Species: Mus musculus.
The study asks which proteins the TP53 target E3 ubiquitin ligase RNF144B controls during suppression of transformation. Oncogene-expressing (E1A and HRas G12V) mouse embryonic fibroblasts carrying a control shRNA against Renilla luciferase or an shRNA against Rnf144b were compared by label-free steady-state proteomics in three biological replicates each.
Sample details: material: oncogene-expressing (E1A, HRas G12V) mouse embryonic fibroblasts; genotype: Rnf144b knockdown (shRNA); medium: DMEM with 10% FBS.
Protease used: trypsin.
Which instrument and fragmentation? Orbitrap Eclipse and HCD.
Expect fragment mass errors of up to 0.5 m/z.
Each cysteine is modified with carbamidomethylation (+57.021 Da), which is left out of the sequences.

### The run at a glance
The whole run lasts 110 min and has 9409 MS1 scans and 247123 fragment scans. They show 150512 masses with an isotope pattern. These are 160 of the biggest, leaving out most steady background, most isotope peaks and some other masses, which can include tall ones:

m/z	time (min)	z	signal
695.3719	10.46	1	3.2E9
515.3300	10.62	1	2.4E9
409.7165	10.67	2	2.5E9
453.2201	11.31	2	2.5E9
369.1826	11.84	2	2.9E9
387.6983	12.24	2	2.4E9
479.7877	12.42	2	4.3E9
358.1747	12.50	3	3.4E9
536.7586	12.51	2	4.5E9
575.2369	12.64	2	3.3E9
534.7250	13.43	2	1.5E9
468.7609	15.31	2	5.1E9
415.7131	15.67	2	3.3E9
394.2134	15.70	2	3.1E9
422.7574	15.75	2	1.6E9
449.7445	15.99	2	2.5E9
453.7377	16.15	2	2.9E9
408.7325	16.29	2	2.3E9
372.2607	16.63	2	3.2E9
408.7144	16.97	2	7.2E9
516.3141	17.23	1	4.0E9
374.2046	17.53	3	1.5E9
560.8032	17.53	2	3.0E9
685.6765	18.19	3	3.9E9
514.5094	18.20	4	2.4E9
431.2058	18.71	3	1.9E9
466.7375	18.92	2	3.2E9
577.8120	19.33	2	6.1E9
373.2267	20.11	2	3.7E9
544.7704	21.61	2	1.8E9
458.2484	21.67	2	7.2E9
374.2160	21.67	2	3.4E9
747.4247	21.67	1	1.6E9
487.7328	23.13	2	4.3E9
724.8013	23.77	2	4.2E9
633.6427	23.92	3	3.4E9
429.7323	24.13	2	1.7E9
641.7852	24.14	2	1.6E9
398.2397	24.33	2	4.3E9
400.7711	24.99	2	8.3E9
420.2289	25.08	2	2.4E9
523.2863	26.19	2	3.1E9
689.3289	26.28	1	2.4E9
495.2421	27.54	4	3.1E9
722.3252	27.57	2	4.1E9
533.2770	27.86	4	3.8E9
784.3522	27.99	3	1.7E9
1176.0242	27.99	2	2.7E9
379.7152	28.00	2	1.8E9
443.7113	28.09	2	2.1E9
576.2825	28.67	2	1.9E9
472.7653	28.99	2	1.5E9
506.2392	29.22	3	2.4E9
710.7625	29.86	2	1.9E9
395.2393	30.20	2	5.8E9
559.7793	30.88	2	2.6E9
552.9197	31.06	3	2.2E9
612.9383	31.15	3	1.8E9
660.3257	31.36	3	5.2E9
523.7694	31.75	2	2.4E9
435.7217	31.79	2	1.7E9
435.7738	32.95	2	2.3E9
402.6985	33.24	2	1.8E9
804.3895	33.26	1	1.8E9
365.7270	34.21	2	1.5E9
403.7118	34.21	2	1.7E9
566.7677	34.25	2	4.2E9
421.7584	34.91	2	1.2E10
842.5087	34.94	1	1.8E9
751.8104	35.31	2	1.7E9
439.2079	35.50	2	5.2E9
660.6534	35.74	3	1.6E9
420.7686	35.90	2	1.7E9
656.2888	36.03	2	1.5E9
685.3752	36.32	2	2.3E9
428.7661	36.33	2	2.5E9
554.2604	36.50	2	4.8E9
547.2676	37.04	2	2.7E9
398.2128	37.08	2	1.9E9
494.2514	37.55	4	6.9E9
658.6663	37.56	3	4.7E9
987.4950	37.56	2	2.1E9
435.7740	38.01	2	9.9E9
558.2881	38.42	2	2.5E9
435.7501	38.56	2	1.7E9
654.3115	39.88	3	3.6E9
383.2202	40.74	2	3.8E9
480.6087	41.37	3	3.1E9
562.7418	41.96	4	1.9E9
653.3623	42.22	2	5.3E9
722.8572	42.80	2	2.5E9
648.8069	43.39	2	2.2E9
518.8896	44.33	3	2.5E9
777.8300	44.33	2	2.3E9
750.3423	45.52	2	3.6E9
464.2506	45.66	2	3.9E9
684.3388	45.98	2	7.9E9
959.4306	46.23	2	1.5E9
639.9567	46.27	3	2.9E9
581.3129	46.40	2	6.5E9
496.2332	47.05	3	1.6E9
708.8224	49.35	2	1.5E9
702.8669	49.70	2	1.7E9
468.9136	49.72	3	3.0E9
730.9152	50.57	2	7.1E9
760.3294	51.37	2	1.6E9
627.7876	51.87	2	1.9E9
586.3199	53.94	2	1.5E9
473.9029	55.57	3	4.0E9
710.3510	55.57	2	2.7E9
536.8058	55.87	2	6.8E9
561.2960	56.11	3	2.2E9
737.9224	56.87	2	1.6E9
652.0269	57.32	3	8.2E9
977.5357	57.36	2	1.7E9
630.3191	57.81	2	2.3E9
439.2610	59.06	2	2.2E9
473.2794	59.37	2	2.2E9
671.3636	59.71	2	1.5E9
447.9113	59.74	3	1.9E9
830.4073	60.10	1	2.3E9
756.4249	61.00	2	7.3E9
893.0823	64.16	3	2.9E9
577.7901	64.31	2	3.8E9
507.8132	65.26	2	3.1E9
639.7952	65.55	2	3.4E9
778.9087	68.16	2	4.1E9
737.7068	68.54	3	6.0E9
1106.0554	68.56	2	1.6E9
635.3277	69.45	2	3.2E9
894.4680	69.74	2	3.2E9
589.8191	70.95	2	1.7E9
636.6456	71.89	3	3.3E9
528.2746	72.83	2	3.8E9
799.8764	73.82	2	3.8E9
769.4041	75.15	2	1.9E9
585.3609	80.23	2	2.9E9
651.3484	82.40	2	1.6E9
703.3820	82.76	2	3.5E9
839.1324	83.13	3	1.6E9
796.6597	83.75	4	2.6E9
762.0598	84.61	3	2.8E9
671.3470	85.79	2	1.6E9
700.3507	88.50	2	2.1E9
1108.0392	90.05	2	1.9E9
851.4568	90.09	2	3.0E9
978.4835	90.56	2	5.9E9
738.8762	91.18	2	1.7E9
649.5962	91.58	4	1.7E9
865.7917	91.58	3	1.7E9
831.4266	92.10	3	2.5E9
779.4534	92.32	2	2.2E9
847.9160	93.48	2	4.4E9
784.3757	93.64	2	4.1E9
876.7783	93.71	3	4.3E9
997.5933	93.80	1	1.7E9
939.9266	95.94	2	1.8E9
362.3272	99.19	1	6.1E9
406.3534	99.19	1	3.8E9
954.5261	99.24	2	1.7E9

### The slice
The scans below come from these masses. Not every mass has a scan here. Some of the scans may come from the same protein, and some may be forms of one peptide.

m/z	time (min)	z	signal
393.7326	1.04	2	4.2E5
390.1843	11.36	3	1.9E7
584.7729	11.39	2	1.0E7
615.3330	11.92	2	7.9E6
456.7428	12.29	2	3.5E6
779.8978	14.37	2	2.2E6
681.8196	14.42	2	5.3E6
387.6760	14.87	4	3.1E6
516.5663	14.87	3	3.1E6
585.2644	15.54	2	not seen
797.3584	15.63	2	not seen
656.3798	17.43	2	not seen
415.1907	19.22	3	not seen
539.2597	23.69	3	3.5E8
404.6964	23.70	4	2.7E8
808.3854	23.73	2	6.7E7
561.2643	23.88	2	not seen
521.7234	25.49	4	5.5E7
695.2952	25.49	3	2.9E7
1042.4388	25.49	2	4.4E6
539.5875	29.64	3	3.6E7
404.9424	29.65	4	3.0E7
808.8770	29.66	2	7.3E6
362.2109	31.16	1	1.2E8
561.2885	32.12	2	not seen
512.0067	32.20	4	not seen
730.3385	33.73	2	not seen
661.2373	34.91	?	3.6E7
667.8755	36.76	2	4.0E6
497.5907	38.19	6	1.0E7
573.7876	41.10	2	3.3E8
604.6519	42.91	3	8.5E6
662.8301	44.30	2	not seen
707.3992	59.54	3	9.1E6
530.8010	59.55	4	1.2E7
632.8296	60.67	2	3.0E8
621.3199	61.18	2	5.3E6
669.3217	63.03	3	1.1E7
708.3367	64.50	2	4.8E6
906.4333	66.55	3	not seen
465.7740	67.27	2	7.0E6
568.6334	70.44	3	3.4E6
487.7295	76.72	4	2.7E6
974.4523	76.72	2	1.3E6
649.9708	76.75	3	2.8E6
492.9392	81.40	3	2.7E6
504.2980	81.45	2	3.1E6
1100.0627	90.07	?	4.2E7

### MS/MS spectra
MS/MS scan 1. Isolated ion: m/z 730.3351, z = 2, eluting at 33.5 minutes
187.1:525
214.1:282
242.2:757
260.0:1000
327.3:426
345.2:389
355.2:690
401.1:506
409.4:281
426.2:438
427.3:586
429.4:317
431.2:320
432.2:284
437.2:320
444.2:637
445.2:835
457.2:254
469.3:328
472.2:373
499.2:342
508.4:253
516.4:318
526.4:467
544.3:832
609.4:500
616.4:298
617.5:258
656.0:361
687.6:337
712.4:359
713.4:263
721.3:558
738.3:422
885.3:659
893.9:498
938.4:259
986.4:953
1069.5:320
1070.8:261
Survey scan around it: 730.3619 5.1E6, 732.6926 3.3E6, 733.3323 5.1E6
Peaks accounted for:
401.1,y3
472.2,y4
609.4,y5
738.3,y6
885.3,y7
986.4,y8
544.3,y9++
260.0,b3
656.0,b12++
242.2,b3-H2O
355.2,b4-H2O
457.2,b5-NH3
345.2,a4
721.3,precursor-H2O++
What it could be:
1. TGTITTFEHAHNM: 0.99
From: Elongation factor 2 (Eef2, P58252)

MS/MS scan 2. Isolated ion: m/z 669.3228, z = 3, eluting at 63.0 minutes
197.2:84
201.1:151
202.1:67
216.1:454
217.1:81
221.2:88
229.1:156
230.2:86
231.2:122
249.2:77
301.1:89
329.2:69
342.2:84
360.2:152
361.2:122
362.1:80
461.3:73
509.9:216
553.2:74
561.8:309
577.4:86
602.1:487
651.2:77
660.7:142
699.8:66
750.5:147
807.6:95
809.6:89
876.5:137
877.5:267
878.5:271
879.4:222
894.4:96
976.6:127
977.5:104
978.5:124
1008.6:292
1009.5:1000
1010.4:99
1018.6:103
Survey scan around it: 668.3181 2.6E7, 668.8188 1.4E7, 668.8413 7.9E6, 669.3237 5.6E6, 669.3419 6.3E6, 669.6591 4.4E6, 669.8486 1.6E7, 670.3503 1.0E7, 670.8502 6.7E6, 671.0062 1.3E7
Peaks accounted for:
1018.6,y8
509.9,y8++
553.2,y9++
602.1,y10++
651.2,y11++
699.8,y12++
750.5,y13++
360.2,b3
342.2,b3-H2O
231.2,a2 or y2-NH3
What it could be:
1. EETFTPVPSPHYMEITK: 0.99
From: DNA replication complex GINS protein PSF2 (Gins2, Q9D600)

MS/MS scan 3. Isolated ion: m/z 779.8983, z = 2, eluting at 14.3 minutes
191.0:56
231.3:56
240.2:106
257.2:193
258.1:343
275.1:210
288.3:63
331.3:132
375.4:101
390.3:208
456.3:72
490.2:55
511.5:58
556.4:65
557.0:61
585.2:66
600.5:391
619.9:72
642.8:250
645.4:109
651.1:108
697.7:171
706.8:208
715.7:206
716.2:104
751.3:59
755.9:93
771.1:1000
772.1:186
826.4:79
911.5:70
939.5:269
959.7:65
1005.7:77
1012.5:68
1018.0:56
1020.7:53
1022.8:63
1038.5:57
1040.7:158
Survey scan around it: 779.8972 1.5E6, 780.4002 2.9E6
Peaks accounted for:
275.1,y2
390.3,y3
959.7,y8
288.3,b2
375.4,b3
600.5,b5
826.4,b7
939.5,b8
1040.7,b9
642.8,b11++
257.2,y2-H2O
258.1,y2-NH3
1022.8,b9-H2O
911.5,a8
771.1,precursor-H2O++
What it could be:
1. RMSPKPELTEDQK: 0.99
From: Centrin-2 (Cetn2, Q9R1K9)

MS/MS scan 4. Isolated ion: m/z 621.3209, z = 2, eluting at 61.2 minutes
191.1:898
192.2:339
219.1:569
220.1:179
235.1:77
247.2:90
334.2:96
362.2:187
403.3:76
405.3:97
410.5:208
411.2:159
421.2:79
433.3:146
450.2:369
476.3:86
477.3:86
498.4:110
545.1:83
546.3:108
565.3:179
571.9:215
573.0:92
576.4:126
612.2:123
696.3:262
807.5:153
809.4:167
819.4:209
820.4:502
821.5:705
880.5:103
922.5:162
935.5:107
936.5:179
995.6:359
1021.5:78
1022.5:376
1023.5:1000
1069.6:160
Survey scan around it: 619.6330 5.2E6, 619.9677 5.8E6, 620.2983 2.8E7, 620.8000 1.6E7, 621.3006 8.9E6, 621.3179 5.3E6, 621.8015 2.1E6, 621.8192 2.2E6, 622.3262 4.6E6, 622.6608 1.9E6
Peaks accounted for:
450.2,y3
565.3,y4
696.3,y5
809.4,y6
880.5,y7
995.6,y8
498.4,y8++
571.9,y9++
247.2,b2
362.2,b3
433.3,b4
546.3,b5
922.5,b8-NH3
219.1,a2
334.2,a3
405.3,y6++ or a4
612.2,precursor-H2O++
What it could be:
1. VFDAIMN[Deamidated]FRK: 0.98
From: Elongation factor 2 (Eef2, P58252)

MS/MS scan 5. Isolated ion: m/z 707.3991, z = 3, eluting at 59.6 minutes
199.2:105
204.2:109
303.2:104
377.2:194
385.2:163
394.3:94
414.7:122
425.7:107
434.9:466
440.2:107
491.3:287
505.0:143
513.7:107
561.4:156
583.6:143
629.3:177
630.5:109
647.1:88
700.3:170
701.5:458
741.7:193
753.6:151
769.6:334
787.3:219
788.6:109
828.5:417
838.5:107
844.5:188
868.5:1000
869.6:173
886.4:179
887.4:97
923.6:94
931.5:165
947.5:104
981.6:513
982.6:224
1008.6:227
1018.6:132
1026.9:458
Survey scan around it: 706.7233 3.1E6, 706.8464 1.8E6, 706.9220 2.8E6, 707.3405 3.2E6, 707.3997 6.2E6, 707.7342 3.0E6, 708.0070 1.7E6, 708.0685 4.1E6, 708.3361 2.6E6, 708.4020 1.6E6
Peaks accounted for:
583.6,y5
753.6,y7
868.5,y8
434.9,y8++
981.6,y9
491.3,y9++
647.1,y12++
828.5,b7
1026.9,b9
513.7,b9++
769.6,b14++
1008.6,b9-H2O
505.0,b9-H2O++
561.4,b10-H2O++
701.5,precursor-H2O+++
869.6,y8 iso1
982.6,y9 iso1
What it could be:
1. LREQTLSPTIIN[Deamidated]GLHSIAR: 0.90
From: Protein transport protein Sec31A (Sec31a, Q3UPL0)

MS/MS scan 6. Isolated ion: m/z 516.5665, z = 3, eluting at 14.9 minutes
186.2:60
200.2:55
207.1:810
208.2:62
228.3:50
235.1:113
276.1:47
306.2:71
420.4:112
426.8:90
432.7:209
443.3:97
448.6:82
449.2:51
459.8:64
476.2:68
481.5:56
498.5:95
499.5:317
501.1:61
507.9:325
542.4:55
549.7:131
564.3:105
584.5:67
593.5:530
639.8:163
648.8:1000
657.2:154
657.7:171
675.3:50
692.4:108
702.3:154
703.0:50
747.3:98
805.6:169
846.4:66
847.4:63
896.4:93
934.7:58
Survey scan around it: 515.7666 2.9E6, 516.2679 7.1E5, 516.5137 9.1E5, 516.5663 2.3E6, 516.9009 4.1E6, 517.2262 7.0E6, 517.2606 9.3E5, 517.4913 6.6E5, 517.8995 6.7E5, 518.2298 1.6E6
Peaks accounted for:
306.2,y2
443.3,y3
542.4,y4
702.3,y5
420.4,y6++
896.4,y7
448.6,y7++
499.5,y8++
549.7,y9++
593.5,y10++
657.7,y11++
235.1,b2
846.4,b8
584.5,y10-H2O++
207.1,a2
648.8,y11-H2O++ or y11-NH3++
What it could be:
1. SFQSTTGHCVHMR: 0.99
From: Heterogeneous nuclear ribonucleoprotein H2 (Hnrnph2, P70333)

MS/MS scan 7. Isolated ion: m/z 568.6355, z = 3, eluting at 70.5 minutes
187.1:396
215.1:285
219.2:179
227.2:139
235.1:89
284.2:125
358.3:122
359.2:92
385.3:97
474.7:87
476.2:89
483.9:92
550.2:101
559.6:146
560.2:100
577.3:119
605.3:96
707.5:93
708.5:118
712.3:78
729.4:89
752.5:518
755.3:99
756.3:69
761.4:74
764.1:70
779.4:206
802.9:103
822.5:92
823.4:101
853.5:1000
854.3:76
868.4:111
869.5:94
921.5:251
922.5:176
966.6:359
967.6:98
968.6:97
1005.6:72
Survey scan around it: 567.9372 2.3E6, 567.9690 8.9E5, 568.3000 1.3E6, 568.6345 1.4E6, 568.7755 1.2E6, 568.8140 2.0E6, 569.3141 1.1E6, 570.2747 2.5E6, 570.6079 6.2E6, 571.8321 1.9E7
Peaks accounted for:
284.2,y2
385.3,y3
755.3,y6
868.4,y7
550.2,y9++
802.9,y14++
605.3,b6
474.7,b9++
779.4,b14++
219.2,a2
577.3,a6
What it could be:
1. VFDSGVMVIELQTHK isolated at M+1: 0.90
2. VFDSGVMVIELQ[Deamidated]THK: 0.05
A deamidated peptide is hard to tell from a heavier isotope of the unmodified one.
From: Vacuolar protein-sorting-associated protein 36 (Vps36, Q91XD6)

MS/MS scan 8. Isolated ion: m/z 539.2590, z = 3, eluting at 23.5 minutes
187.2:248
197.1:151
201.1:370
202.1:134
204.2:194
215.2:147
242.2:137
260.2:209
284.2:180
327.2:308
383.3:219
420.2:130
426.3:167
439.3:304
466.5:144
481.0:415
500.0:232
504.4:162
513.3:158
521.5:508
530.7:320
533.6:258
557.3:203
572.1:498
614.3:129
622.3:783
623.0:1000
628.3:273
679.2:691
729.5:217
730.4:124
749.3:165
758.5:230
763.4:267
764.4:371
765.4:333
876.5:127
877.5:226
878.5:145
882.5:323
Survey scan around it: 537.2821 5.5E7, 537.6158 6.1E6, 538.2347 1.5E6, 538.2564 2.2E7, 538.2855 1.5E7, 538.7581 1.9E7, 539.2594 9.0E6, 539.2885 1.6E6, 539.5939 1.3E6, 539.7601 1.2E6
Relative to scan 1, this peptide measures about 156.10 Da heavier. Recurring here: scan 1's b3. Moved by the same mass, divided by the ion's charge: scan 1's y3 to 557.3 (y4 here), y4 to 628.3 (y5 here), y9++ to 622.3 (y10++ here).
Peaks accounted for:
420.2,y3
557.3,y4
628.3,y5
383.3,y6++
521.5,y8++
572.1,y9++
622.3,y10++
679.2,y11++
729.5,y12++
260.2,b3
426.3,b8++
530.7,b10++
242.2,b3-H2O
533.6,precursor-H2O+++
What it could be:
1. TGTITTFEHAHNMR: 0.99
From: Elongation factor 2 (Eef2, P58252)

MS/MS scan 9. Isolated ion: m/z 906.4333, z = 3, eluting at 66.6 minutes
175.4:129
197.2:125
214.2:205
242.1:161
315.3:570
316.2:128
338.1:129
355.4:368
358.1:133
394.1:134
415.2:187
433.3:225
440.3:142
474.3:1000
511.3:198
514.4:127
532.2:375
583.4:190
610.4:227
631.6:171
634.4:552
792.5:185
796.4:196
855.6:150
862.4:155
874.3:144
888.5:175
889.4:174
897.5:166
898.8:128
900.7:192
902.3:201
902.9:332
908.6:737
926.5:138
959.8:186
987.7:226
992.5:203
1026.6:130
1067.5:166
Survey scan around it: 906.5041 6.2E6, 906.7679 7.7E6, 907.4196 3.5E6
Peaks accounted for:
440.3,y3
511.3,y4
610.4,y5
796.4,y7
1026.6,y9
874.3,y17++
902.9,y18++
987.7,y20++
242.1,b2
583.4,b5
214.2,a2
355.4,b3 or y6++
1067.5,y21++ or b10-H2O
What it could be:
1. QLLLDCGLGN[Deamidated]GSSTESGTESVVAQHR isolated at M+1: 0.90
From: B-TFIID TATA-box binding protein associated factor 1 (Btaf1, E9QAE3)

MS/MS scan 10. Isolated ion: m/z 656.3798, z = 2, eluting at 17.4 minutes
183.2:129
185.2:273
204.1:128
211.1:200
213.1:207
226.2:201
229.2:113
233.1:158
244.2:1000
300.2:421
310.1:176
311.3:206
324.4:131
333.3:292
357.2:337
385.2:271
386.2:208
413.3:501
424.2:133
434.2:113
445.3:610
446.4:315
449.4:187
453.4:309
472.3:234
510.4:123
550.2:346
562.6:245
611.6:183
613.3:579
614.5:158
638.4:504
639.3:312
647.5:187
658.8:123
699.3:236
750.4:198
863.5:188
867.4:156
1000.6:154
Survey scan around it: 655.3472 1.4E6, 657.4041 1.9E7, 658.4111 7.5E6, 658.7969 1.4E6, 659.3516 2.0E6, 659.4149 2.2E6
Peaks accounted for:
445.3,y4
613.3,y6
750.4,y7
863.5,y8
1000.6,y9
550.2,y10++
213.1,b2
449.4,b4
699.3,b6
867.4,b8
244.2,y2-NH3
185.2,a2
647.5,precursor-H2O++
614.5,y6 iso1
What it could be:
1. IVVHLHPAPSNK: 0.99
From: Vacuolar protein-sorting-associated protein 36 (Vps36, Q91XD6)

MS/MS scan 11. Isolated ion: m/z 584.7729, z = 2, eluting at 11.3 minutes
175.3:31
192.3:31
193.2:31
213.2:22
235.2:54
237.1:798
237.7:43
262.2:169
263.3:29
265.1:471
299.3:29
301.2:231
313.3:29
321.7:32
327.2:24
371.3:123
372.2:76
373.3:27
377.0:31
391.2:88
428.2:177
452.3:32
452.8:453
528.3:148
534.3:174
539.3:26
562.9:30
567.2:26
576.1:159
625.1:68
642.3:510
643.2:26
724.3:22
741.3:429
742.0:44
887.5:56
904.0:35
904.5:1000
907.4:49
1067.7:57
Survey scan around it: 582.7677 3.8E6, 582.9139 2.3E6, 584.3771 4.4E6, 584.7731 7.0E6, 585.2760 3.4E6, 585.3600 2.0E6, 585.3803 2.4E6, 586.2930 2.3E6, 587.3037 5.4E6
Peaks accounted for:
175.3,y1
262.2,y2
391.2,y3
528.3,y4
642.3,y5
321.7,y5++
741.3,y6
371.3,y6++
904.5,y7
452.8,y7++
1067.7,y8
534.3,y8++
265.1,b2
428.2,b3
907.4,b7
724.3,y6-NH3
887.5,y7-NH3
237.1,a2
576.1,precursor-H2O++
643.2,y5 iso1
What it could be:
1. TYYVNHESR: 0.99
From: E3 ubiquitin-protein ligase NEDD4 (Nedd4, P46935)

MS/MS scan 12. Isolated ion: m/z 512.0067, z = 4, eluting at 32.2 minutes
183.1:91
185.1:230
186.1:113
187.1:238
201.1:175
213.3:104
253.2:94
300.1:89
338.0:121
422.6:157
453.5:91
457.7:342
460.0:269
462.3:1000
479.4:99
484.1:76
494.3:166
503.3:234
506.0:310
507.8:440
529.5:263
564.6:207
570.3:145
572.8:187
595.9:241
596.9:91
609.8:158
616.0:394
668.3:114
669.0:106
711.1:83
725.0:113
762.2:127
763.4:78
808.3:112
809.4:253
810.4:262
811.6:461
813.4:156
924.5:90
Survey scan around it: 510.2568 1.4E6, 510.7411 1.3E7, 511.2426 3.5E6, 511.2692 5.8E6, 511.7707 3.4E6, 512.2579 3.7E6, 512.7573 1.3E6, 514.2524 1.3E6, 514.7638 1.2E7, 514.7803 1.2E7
Peaks accounted for:
564.6,y10++
616.0,y17+++
201.1,b2
338.0,b3
668.3,b13++
725.0,b14++
529.5,b15+++
595.9,b17+++
808.3,y7-NH3
183.1,b2-H2O
506.0,b5-H2O
460.0,y4 or b9++
What it could be:
1. SLHDALSGHTSNN[Deamidated]IHEAIK: 0.55
2. SLHDALSGHTSN[Deamidated]NIHEAIK: 0.40
These differ only in where the modification sits.
From: Elongator complex protein 3 (Elp3, Q9CZX0)

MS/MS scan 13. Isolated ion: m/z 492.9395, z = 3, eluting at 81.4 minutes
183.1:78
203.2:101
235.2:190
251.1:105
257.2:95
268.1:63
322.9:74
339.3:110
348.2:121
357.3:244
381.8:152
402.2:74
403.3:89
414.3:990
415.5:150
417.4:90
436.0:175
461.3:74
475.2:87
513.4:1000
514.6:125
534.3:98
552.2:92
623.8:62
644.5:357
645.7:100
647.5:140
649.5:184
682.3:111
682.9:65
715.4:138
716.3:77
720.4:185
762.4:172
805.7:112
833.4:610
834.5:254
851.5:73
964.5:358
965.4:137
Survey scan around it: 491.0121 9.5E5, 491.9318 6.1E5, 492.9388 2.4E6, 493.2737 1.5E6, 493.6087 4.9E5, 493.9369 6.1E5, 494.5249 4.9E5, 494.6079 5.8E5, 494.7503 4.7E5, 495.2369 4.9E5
Peaks accounted for:
357.3,y3
414.3,y4
513.4,y5
257.2,y5++
644.5,y6
322.9,y6++
715.4,y7
682.3,y12++
348.2,b3
461.3,b4
647.5,b5
762.4,b6
381.8,b6++
833.4,b7
417.4,b7++
964.5,b8
339.3,y3-H2O
183.1,a2
415.5,y4 iso1
514.6,y5 iso1
716.3,y7 iso1
834.5,b7 iso1
965.4,b8 iso1
What it could be:
1. LPHLWDAMVGPLK: 0.99
From: B-TFIID TATA-box binding protein associated factor 1 (Btaf1, E9QAE3)

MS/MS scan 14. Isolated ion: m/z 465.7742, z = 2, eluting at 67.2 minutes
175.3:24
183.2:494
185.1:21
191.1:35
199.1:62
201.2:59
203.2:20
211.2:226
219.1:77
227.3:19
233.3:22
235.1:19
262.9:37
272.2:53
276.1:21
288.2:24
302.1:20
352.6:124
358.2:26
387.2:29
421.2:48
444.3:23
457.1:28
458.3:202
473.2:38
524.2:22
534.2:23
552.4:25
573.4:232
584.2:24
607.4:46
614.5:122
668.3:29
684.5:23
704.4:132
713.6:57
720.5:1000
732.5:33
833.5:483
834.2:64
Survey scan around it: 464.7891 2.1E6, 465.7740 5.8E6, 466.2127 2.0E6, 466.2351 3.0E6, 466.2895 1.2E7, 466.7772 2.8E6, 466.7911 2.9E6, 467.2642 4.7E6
Peaks accounted for:
288.2,y2
387.2,y3
458.3,y4
573.4,y5
720.5,y6
833.5,y7
211.2,b2
358.2,b3
473.2,b4
183.2,a2
What it could be:
1. PLFDAVIR: 0.99
From: Protein timeless homolog (Timeless, Q9R1X4)

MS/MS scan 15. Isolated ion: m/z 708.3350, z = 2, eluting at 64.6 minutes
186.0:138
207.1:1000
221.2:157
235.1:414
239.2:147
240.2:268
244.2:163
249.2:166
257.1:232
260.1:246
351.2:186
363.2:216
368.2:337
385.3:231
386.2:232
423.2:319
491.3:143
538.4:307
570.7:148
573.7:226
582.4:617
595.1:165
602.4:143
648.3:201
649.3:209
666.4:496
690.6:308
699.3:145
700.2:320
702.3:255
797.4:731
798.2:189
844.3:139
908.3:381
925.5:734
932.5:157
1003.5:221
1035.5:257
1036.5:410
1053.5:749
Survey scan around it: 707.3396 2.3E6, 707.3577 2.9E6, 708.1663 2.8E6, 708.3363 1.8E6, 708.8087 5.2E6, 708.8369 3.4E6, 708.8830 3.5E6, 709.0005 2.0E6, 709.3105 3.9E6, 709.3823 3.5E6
Peaks accounted for:
260.1,y2
423.2,y3
538.4,y4
666.4,y5
797.4,y6
925.5,y7
1053.5,y8
235.1,b2
363.2,b3
491.3,b4
649.3,y5-NH3
602.4,b5-NH3
207.1,a2
699.3,precursor-H2O++
700.2,precursor-NH3++
798.2,y6 iso1
What it could be:
1. SFQQQMQN[Deamidated]YLK: 0.98
From: CD63 antigen (Cd63, P41731)

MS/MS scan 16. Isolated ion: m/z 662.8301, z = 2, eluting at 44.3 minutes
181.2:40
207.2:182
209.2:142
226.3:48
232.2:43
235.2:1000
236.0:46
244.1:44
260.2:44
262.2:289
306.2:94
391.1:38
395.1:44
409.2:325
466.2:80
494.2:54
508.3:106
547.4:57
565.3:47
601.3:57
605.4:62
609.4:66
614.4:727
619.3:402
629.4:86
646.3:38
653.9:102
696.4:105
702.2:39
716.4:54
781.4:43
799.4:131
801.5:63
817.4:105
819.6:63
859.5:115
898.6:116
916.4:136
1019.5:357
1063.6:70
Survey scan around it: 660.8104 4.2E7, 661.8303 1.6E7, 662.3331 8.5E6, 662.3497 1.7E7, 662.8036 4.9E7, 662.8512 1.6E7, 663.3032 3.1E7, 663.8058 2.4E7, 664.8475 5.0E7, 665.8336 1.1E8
Peaks accounted for:
409.2,y3
466.2,y4
1063.6,y11
262.2,b3
859.5,b10
916.4,b11
391.1,y3-H2O
619.3,y7-H2O
244.1,b3-H2O
898.6,b11-H2O
653.9,precursor-H2O++
What it could be:
1. GGFRGGRGGGGDFK: 0.30

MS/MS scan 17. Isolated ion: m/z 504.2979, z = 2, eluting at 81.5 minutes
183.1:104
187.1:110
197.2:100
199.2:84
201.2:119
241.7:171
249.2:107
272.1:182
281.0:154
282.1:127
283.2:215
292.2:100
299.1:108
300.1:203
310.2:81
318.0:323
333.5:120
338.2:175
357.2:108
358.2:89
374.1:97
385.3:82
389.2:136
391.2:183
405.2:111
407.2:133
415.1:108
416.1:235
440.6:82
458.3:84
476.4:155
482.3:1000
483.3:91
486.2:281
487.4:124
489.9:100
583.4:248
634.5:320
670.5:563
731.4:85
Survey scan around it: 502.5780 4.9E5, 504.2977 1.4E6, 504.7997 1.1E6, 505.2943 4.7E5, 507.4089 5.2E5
Peaks accounted for:
272.1,y2
385.3,y3
482.3,y4
241.7,y4++
583.4,y5
292.2,y5++
670.5,y6
338.2,b3
407.2,b4-H2O
197.2,a2
310.2,a3
483.3,y4 iso1
What it could be:
1. [Gln->pyro-Glu]-QILSTPLPR: 0.99
From: Protein timeless homolog (Timeless, Q9R1X4)

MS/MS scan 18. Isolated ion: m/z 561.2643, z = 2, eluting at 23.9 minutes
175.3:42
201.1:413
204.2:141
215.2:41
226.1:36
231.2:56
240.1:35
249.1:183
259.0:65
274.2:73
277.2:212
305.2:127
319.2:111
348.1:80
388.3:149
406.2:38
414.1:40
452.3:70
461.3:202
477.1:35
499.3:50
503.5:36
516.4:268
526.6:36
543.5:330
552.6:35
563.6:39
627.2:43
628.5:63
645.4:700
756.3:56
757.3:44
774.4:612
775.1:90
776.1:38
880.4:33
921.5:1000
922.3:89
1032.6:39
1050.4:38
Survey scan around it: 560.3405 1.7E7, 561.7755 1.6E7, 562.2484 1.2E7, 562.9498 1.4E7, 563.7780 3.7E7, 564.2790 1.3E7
Peaks accounted for:
175.3,y1
274.2,y2
388.3,y3
516.4,y4
645.4,y5
774.4,y6
921.5,y7
461.3,y7++
1050.4,y8
201.1,b2
348.1,b3
477.1,b4
499.3,y4-NH3
756.3,y6-H2O
452.3,y7-H2O++
1032.6,y8-H2O
922.3,y7 iso1
What it could be:
1. AEFEEQNVR: 0.99
From: CGG triplet repeat-binding protein 1 (Cggbp1, Q8BHG9)

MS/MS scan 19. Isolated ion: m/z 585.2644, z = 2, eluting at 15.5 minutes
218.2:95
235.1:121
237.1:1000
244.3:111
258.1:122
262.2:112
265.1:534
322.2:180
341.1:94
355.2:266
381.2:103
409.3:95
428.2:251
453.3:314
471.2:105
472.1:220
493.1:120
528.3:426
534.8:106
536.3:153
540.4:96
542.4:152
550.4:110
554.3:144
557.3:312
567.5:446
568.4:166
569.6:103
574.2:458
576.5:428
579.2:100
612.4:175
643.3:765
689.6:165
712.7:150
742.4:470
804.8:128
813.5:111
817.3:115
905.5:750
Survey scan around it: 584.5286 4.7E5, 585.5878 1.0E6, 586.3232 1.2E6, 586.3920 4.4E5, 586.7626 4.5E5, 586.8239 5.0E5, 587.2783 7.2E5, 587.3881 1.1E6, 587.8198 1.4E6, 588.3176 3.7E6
Relative to scan 11, this peptide measures about 0.98 Da heavier. Shared peaks include scan 11's b3, y2, y4, y5++ and y8++.
Peaks accounted for:
262.2,y2
528.3,y4
643.3,y5
322.2,y5++
742.4,y6
905.5,y7
453.3,y7++
534.8,y8++
428.2,b3
237.1,a2
265.1,b2 or y4++
576.5,precursor-H2O++
What it could be:
1. TYYVN[Deamidated]HESR: 0.99
From: E3 ubiquitin-protein ligase NEDD4 (Nedd4, P46935)

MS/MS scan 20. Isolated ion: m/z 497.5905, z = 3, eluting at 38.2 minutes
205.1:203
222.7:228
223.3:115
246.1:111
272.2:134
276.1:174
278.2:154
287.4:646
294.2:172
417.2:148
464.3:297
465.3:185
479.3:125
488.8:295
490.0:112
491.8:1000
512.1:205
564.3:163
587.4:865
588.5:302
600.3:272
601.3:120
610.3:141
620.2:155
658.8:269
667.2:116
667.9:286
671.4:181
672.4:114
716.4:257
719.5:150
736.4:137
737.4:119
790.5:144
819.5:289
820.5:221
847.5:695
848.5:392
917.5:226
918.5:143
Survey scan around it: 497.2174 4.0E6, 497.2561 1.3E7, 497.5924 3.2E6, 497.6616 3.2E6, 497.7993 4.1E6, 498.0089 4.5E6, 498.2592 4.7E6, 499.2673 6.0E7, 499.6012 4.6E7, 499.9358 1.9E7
Peaks accounted for:
222.7,y3++
287.4,y4++
272.2,b2
600.3,b5
917.5,b8
671.4,y5-NH3
601.3,b5 iso1
918.5,b8 iso1
What it could be:
1. RDLSQMADELRR isolated at M+1: 0.55
From: a variant or close relative of N-alpha-acetyltransferase 10 (Naa10, Q9QY36), if the peptide is right

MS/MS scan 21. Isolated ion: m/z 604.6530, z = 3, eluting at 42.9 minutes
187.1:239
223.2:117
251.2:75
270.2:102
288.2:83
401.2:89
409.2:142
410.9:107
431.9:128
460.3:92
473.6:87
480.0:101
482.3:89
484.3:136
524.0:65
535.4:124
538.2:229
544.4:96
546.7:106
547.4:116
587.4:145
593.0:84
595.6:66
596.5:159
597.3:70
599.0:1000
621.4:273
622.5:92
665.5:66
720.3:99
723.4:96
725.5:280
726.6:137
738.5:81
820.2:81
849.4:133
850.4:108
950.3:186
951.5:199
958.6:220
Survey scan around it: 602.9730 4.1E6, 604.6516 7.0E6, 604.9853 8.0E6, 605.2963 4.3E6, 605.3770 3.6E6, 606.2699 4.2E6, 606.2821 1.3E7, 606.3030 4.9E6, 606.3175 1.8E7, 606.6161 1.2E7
Peaks accounted for:
409.2,y3
524.0,y4
621.4,y5
720.3,y6
849.4,y7
950.3,y8
544.4,y9++
270.2,b2
484.3,b4
597.3,b5
725.5,b6
431.9,b7++
482.3,b8++
596.5,b10++
535.4,y9-H2O++
587.4,b10-H2O++
622.5,y5 iso1
726.6,b6 iso1
What it could be:
1. RIVDLQHTEVPDAYR: 0.99
From: Protein NATD1 (Natd1, Q9DBW3)

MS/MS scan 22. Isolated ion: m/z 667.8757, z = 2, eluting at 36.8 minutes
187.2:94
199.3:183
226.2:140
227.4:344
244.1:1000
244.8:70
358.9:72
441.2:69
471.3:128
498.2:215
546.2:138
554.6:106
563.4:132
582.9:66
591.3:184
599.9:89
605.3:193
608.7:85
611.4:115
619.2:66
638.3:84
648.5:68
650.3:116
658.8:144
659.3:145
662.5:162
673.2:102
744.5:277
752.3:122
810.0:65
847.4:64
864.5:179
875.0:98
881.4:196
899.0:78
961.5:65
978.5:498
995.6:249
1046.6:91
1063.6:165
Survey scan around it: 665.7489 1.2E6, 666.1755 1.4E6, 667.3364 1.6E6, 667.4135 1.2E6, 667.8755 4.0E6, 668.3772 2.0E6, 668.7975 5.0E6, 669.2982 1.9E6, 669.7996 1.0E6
Peaks accounted for:
244.1,y2
471.3,y4
673.2,y6
744.5,y7
881.4,y8
441.2,y8++
995.6,y9
498.2,y9++
611.4,y11++
227.4,b2
591.3,b5
662.5,b6
864.5,b8
978.5,b9
226.2,y2-H2O
847.4,b8-NH3
961.5,b9-NH3
199.3,a2
563.4,a5
1063.6,a10
658.8,precursor-H2O++
What it could be:
1. LLLNHASDNIPK: 0.99
From: DNA replication complex GINS protein PSF2 (Gins2, Q9D600)

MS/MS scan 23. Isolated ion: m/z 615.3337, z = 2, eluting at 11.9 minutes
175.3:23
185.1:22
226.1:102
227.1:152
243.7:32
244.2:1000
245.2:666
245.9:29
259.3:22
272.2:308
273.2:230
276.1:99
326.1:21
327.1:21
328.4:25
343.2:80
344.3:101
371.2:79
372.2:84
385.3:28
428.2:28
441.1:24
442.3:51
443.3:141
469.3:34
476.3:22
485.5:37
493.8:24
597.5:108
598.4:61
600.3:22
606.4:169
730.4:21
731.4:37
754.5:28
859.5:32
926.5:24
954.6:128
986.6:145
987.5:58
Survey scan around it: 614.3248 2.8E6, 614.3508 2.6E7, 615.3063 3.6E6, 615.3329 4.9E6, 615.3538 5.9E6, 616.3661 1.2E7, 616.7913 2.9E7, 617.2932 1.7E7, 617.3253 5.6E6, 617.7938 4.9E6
Peaks accounted for:
175.3,y1
276.1,y2
476.3,y4
986.6,y9
493.8,y9++
244.2,b2
428.2,b4
754.5,b7
954.6,b9
226.1,b2-H2O
227.1,b2-NH3
926.5,a9
606.4,precursor-H2O++
987.5,y9 iso1
What it could be:
1. SRPSQVVAETR: 0.99
From: Elongation factor 2 (Eef2, P58252)

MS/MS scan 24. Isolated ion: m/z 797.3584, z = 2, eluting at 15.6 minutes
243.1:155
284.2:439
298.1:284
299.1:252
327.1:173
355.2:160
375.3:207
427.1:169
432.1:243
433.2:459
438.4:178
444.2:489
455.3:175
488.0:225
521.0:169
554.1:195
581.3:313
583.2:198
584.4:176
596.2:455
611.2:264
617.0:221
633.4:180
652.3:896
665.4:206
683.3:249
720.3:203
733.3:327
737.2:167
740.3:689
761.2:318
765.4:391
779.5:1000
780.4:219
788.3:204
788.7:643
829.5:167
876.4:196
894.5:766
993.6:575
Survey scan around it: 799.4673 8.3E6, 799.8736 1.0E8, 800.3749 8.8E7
Peaks accounted for:
284.2,y2
444.2,y3
581.3,y4
652.3,y5
765.4,y6
894.5,y7
993.6,y8
740.3,y13++
427.1,y3-NH3
876.4,y7-H2O
617.0,y10-H2O++
327.1,b4-NH3
583.2,b6-H2O
683.3,b7-NH3
788.7,precursor-H2O++
What it could be:
1. N[Deamidated]GGNQEVEIAHCHK: 0.50
2. NGGN[Deamidated]QEVEIAHCHK: 0.45
3. NGGNQ[Deamidated]EVEIAHCHK: 0.05
These differ only in where the modification sits.
From: cAMP-dependent protein kinase type II-alpha regulatory subunit (Prkar2a, P12367)

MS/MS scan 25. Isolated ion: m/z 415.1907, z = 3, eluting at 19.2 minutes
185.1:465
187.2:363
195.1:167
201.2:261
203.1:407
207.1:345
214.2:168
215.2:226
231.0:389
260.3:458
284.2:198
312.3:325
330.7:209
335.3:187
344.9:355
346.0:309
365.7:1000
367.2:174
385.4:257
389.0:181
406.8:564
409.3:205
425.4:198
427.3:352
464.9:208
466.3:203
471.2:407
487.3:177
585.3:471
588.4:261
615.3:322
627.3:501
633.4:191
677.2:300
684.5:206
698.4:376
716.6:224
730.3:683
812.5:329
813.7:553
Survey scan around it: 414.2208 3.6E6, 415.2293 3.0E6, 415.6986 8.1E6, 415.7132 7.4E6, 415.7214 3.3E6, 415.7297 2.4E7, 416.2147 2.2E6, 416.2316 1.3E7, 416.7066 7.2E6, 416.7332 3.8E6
Peaks accounted for:
427.3,y3
214.2,y3++
627.3,y5
698.4,y6
464.9,y8++
201.2,b2
What it could be:
1. SIDDDASIHDR: 0.98
From: Protein timeless homolog (Timeless, Q9R1X4)

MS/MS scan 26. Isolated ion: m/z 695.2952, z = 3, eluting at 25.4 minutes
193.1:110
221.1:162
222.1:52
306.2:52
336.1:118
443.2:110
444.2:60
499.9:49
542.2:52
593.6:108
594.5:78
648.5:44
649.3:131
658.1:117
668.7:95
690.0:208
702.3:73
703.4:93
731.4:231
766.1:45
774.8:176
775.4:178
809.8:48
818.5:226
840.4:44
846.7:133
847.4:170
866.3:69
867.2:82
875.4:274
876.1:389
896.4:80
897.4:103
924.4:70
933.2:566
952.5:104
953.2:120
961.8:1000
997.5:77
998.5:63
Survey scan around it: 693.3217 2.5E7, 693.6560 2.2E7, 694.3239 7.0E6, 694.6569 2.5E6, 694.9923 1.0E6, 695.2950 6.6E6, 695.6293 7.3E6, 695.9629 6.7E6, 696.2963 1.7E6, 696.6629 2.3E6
Against scan 6, the neutral mass is about 536.19 Da heavier. Shared peaks include that scan's y2, y3, y4, y5 and y7.
Peaks accounted for:
306.2,y2
443.2,y3
542.2,y4
702.3,y5
896.4,y7
997.5,y8
774.8,y13++
846.7,y15++
221.1,b2
336.1,b3
648.5,y11-H2O++
193.1,a2
593.6,y10++ or b17+++
998.5,y8 iso1
What it could be:
1. YGDGGSSFQSTTGHCVHMR: 0.99
From: Heterogeneous nuclear ribonucleoprotein H2 (Hnrnph2, P70333)

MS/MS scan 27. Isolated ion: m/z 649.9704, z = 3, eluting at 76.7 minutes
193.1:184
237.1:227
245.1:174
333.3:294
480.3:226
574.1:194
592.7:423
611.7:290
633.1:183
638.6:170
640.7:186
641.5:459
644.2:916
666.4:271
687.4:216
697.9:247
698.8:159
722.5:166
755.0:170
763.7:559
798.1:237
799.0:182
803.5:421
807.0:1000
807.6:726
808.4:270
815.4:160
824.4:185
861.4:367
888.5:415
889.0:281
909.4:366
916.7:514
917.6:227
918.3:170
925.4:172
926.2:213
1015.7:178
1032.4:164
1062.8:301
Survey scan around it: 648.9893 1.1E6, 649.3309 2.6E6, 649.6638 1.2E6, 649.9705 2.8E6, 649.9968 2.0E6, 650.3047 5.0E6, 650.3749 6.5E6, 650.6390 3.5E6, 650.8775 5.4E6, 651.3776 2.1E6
Peaks accounted for:
333.3,y2
480.3,y3
666.4,y4
803.5,y5
916.7,y6
1015.7,y7
697.9,y10++
763.7,y11++
807.0,y12++
888.5,y13++
592.7,y13+++
611.7,y14+++
1032.4,b9
798.1,y12-H2O++
633.1,b11-H2O++
644.2,precursor-H2O+++
917.6,y6 iso1
What it could be:
1. N[Deamidated]GYSMNHQVIHWFWK: 0.90
2. NGYSMN[Deamidated]HQVIHWFWK: 0.05
These differ only in where the modification sits.
From: E3 ubiquitin-protein ligase NEDD4 (Nedd4, P46935)

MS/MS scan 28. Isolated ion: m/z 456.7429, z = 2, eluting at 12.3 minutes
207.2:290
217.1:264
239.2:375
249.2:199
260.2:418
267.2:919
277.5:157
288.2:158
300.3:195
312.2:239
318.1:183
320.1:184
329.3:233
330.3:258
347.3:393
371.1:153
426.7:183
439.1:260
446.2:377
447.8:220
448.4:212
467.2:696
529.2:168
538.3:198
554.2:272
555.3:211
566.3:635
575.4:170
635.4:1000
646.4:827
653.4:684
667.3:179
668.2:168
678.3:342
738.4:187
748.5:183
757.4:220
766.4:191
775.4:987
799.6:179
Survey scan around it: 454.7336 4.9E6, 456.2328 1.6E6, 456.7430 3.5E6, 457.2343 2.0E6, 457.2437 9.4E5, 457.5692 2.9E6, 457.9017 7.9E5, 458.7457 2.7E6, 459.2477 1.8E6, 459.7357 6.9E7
Peaks accounted for:
260.2,y2
347.3,y3
446.2,y4
575.4,y5
288.2,y5++
646.4,y6
775.4,y7
267.2,b2
467.2,b4
566.3,b5
653.4,b6
766.4,b7
329.3,y3-H2O
249.2,b2-H2O
320.1,b3-H2O
239.2,a2
538.3,a5
738.4,a7
447.8,precursor-H2O++
What it could be:
1. HEAEVSLK: 0.99
From: Pericentrin (Pcnt, P48725)

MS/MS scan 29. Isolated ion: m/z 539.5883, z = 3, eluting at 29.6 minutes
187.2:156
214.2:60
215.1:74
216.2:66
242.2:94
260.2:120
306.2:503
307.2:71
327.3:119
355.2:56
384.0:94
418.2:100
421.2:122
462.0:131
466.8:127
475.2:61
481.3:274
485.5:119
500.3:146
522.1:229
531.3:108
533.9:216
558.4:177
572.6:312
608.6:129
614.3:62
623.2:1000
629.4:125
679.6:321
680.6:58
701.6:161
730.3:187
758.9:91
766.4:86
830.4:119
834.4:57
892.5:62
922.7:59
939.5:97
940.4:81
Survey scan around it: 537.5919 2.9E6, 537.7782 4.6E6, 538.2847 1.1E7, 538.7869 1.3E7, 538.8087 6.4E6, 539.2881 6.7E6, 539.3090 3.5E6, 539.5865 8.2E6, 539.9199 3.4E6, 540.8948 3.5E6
Against scan 1, this peptide measures about 157.09 Da heavier. The peaks in common include that scan's b3. Moved by the same mass, divided by the ion's charge: that scan's y3 to 558.4 (y4 here), y4 to 629.4 (y5 here), y5 to 766.4 (y6 here), y9++ to 623.2 (y10++ here).
Peaks accounted for:
306.2,y2
421.2,y3
558.4,y4
629.4,y5
766.4,y6
384.0,y6++
522.1,y8++
572.6,y9++
623.2,y10++
679.6,y11++
730.3,y12++
260.2,b3
242.2,b3-H2O
355.2,b4-H2O
533.9,precursor-H2O+++
What it could be:
1. TGTITTFEHAHN[Deamidated]MR: 0.90
From: Elongation factor 2 (Eef2, P58252)

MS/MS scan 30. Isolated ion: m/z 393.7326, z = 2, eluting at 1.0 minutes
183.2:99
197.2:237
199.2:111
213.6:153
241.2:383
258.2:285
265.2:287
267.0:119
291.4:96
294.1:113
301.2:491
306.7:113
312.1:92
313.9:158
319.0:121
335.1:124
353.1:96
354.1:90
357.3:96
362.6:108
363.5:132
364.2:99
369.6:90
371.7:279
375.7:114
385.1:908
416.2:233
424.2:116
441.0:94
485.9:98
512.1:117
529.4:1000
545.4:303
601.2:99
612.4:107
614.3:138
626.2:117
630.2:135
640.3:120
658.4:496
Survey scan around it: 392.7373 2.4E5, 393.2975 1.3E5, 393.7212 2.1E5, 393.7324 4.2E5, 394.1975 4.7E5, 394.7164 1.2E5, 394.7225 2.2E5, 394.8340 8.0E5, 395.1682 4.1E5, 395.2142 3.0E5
Peaks accounted for:
319.0,y3
529.4,y5
265.2,y5++
258.2,b2
612.4,b6
301.2,y3-H2O
241.2,b2-NH3
385.1,precursor-H2O++
What it could be:
1. TRPLGSR: 0.55

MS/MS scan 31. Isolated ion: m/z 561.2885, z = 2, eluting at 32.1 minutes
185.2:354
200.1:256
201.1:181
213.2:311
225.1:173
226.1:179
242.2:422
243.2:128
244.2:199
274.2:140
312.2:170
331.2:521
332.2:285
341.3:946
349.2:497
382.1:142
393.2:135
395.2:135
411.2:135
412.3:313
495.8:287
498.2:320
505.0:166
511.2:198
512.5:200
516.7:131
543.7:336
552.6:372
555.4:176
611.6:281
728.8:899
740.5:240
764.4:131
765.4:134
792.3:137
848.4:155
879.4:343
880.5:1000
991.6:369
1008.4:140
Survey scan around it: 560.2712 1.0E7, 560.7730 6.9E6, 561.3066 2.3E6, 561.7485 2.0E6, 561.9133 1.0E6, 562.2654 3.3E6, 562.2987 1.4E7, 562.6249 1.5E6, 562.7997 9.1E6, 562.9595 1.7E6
Peaks accounted for:
312.2,y2
411.2,y3
498.2,y4
611.6,y5
740.5,y6
382.1,b4
511.2,b5
393.2,y3-H2O
226.1,a3
552.6,precursor-H2O++
What it could be:
1. [Gln->pyro-Glu]-QAAQELSVHR: 0.90
From: Protein timeless homolog (Timeless, Q9R1X4)

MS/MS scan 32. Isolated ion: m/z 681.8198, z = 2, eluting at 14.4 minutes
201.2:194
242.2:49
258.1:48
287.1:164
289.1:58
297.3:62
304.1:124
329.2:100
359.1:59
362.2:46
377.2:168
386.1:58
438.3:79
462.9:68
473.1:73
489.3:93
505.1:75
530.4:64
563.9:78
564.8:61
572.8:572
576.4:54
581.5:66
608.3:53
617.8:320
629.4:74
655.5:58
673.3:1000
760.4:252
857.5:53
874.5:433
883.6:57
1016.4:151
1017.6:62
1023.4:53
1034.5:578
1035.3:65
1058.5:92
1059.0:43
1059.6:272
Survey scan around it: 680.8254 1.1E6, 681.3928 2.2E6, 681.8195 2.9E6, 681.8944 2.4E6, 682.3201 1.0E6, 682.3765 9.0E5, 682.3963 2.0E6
Peaks accounted for:
377.2,y3
505.1,y4
576.4,y5
760.4,y7
874.5,y8
1034.5,y9
201.2,b2
329.2,b3
489.3,b4
258.1,y2-H2O
655.5,y6-H2O
857.5,y8-NH3
1016.4,y9-H2O
572.8,y10-H2O++
1059.6,a10
1035.3,y9 iso1
What it could be:
1. SLQCNSPAQTEK: 0.99
From: CGG triplet repeat-binding protein 1 (Cggbp1, Q8BHG9)

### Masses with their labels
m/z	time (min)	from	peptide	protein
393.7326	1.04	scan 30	TRPLGSR (uncertain)	-
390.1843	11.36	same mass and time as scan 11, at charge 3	TYYVNHESR	Nedd4
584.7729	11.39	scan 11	TYYVNHESR	Nedd4
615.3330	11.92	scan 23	SRPSQVVAETR	Eef2
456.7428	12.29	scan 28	HEAEVSLK	Pcnt
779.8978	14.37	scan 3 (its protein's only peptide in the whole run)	RMSPKPELTEDQK	Cetn2 (rests on one peptide)
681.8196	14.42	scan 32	SLQCNSPAQTEK	Cggbp1
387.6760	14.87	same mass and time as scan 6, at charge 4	SFQSTTGHCVHMR	Hnrnph2
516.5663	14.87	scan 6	SFQSTTGHCVHMR	Hnrnph2
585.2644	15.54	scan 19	TYYVN[Deamidated]HESR	Nedd4
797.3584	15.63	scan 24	N[Deamidated]GGNQEVEIAHCHK (site uncertain)	Prkar2a
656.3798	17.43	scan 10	IVVHLHPAPSNK	Vps36
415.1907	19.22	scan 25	SIDDDASIHDR	Timeless
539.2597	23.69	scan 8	TGTITTFEHAHNMR	Eef2
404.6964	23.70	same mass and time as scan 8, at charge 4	TGTITTFEHAHNMR	Eef2
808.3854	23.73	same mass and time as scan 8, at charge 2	TGTITTFEHAHNMR	Eef2
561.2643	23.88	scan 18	AEFEEQNVR	Cggbp1
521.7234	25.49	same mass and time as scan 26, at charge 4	YGDGGSSFQSTTGHCVHMR	Hnrnph2
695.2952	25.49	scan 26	YGDGGSSFQSTTGHCVHMR	Hnrnph2
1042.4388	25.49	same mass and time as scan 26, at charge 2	YGDGGSSFQSTTGHCVHMR	Hnrnph2
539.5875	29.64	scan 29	TGTITTFEHAHN[Deamidated]MR	Eef2
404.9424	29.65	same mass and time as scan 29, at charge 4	TGTITTFEHAHN[Deamidated]MR	Eef2
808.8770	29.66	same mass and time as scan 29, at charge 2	TGTITTFEHAHN[Deamidated]MR	Eef2
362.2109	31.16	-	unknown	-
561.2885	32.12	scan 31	[Gln->pyro-Glu]-QAAQELSVHR	Timeless
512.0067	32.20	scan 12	SLHDALSGHTSNN[Deamidated]IHEAIK (site uncertain)	Elp3
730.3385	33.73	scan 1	TGTITTFEHAHNM	Eef2
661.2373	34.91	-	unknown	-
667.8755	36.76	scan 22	LLLNHASDNIPK	Gins2
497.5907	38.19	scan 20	RDLSQMADELRR isolated at M+1 (uncertain)	a variant or close relative of Naa10, if the peptide is right
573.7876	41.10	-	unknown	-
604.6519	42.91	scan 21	RIVDLQHTEVPDAYR	Natd1
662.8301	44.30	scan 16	GGFRGGRGGGGDFK (only a guess)	-
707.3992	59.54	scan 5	LREQTLSPTIIN[Deamidated]GLHSIAR	Sec31a
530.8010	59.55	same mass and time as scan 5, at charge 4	LREQTLSPTIIN[Deamidated]GLHSIAR	Sec31a
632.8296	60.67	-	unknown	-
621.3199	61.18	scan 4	VFDAIMN[Deamidated]FRK	Eef2
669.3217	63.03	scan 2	EETFTPVPSPHYMEITK	Gins2
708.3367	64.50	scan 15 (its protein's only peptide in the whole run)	SFQQQMQN[Deamidated]YLK	Cd63 (rests on one peptide)
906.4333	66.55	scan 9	QLLLDCGLGN[Deamidated]GSSTESGTESVVAQHR isolated at M+1	Btaf1
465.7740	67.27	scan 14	PLFDAVIR	Timeless
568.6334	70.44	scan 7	VFDSGVMVIELQTHK isolated at M+1	Vps36
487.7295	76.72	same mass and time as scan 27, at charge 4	N[Deamidated]GYSMNHQVIHWFWK (site uncertain)	Nedd4
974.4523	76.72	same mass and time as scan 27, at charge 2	N[Deamidated]GYSMNHQVIHWFWK (site uncertain)	Nedd4
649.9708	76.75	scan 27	N[Deamidated]GYSMNHQVIHWFWK (site uncertain)	Nedd4
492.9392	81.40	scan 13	LPHLWDAMVGPLK	Btaf1
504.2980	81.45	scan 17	[Gln->pyro-Glu]-QILSTPLPR	Timeless
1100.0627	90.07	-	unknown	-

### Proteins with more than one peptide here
- Scans 1, 4, 8, 23 and 29: 4 peptides of Elongation factor 2 (Eef2, P58252). These scans cover residues 300-309, 482-495 and 829-839 of its 858 residues.
- Scans 2 and 22: 2 peptides of DNA replication complex GINS protein PSF2 (Gins2, Q9D600). These scans cover residues 81-109 of its 185 residues.
- Scans 6 and 26: 2 peptides of Heterogeneous nuclear ribonucleoprotein H2 (Hnrnph2, P70333). These scans cover residues 276-294 of its 449 residues.
- Scans 7 and 10: 2 peptides of Vacuolar protein-sorting-associated protein 36 (Vps36, Q91XD6). These scans cover residues 82-93 and 305-319 of its 386 residues.
- Scans 9 and 13: 2 peptides of B-TFIID TATA-box binding protein associated factor 1 (Btaf1, E9QAE3). These scans cover residues 1045-1057 and 1620-1645 of its 1848 residues.
- Scans 11, 19 and 27: 2 peptides of E3 ubiquitin-protein ligase NEDD4 (Nedd4, P46935). These scans cover residues 265-273 and 783-797 of its 887 residues.
- Scans 14, 17, 25 and 31: 4 peptides of Protein timeless homolog (Timeless, Q9R1X4). These scans cover residues 77-84, 178-188, 323-332 and 644-652 of its 1197 residues.
- Scans 18 and 32: 2 peptides of CGG triplet repeat-binding protein 1 (Cggbp1, Q8BHG9). These scans cover residues 72-80 and 89-100 of its 167 residues.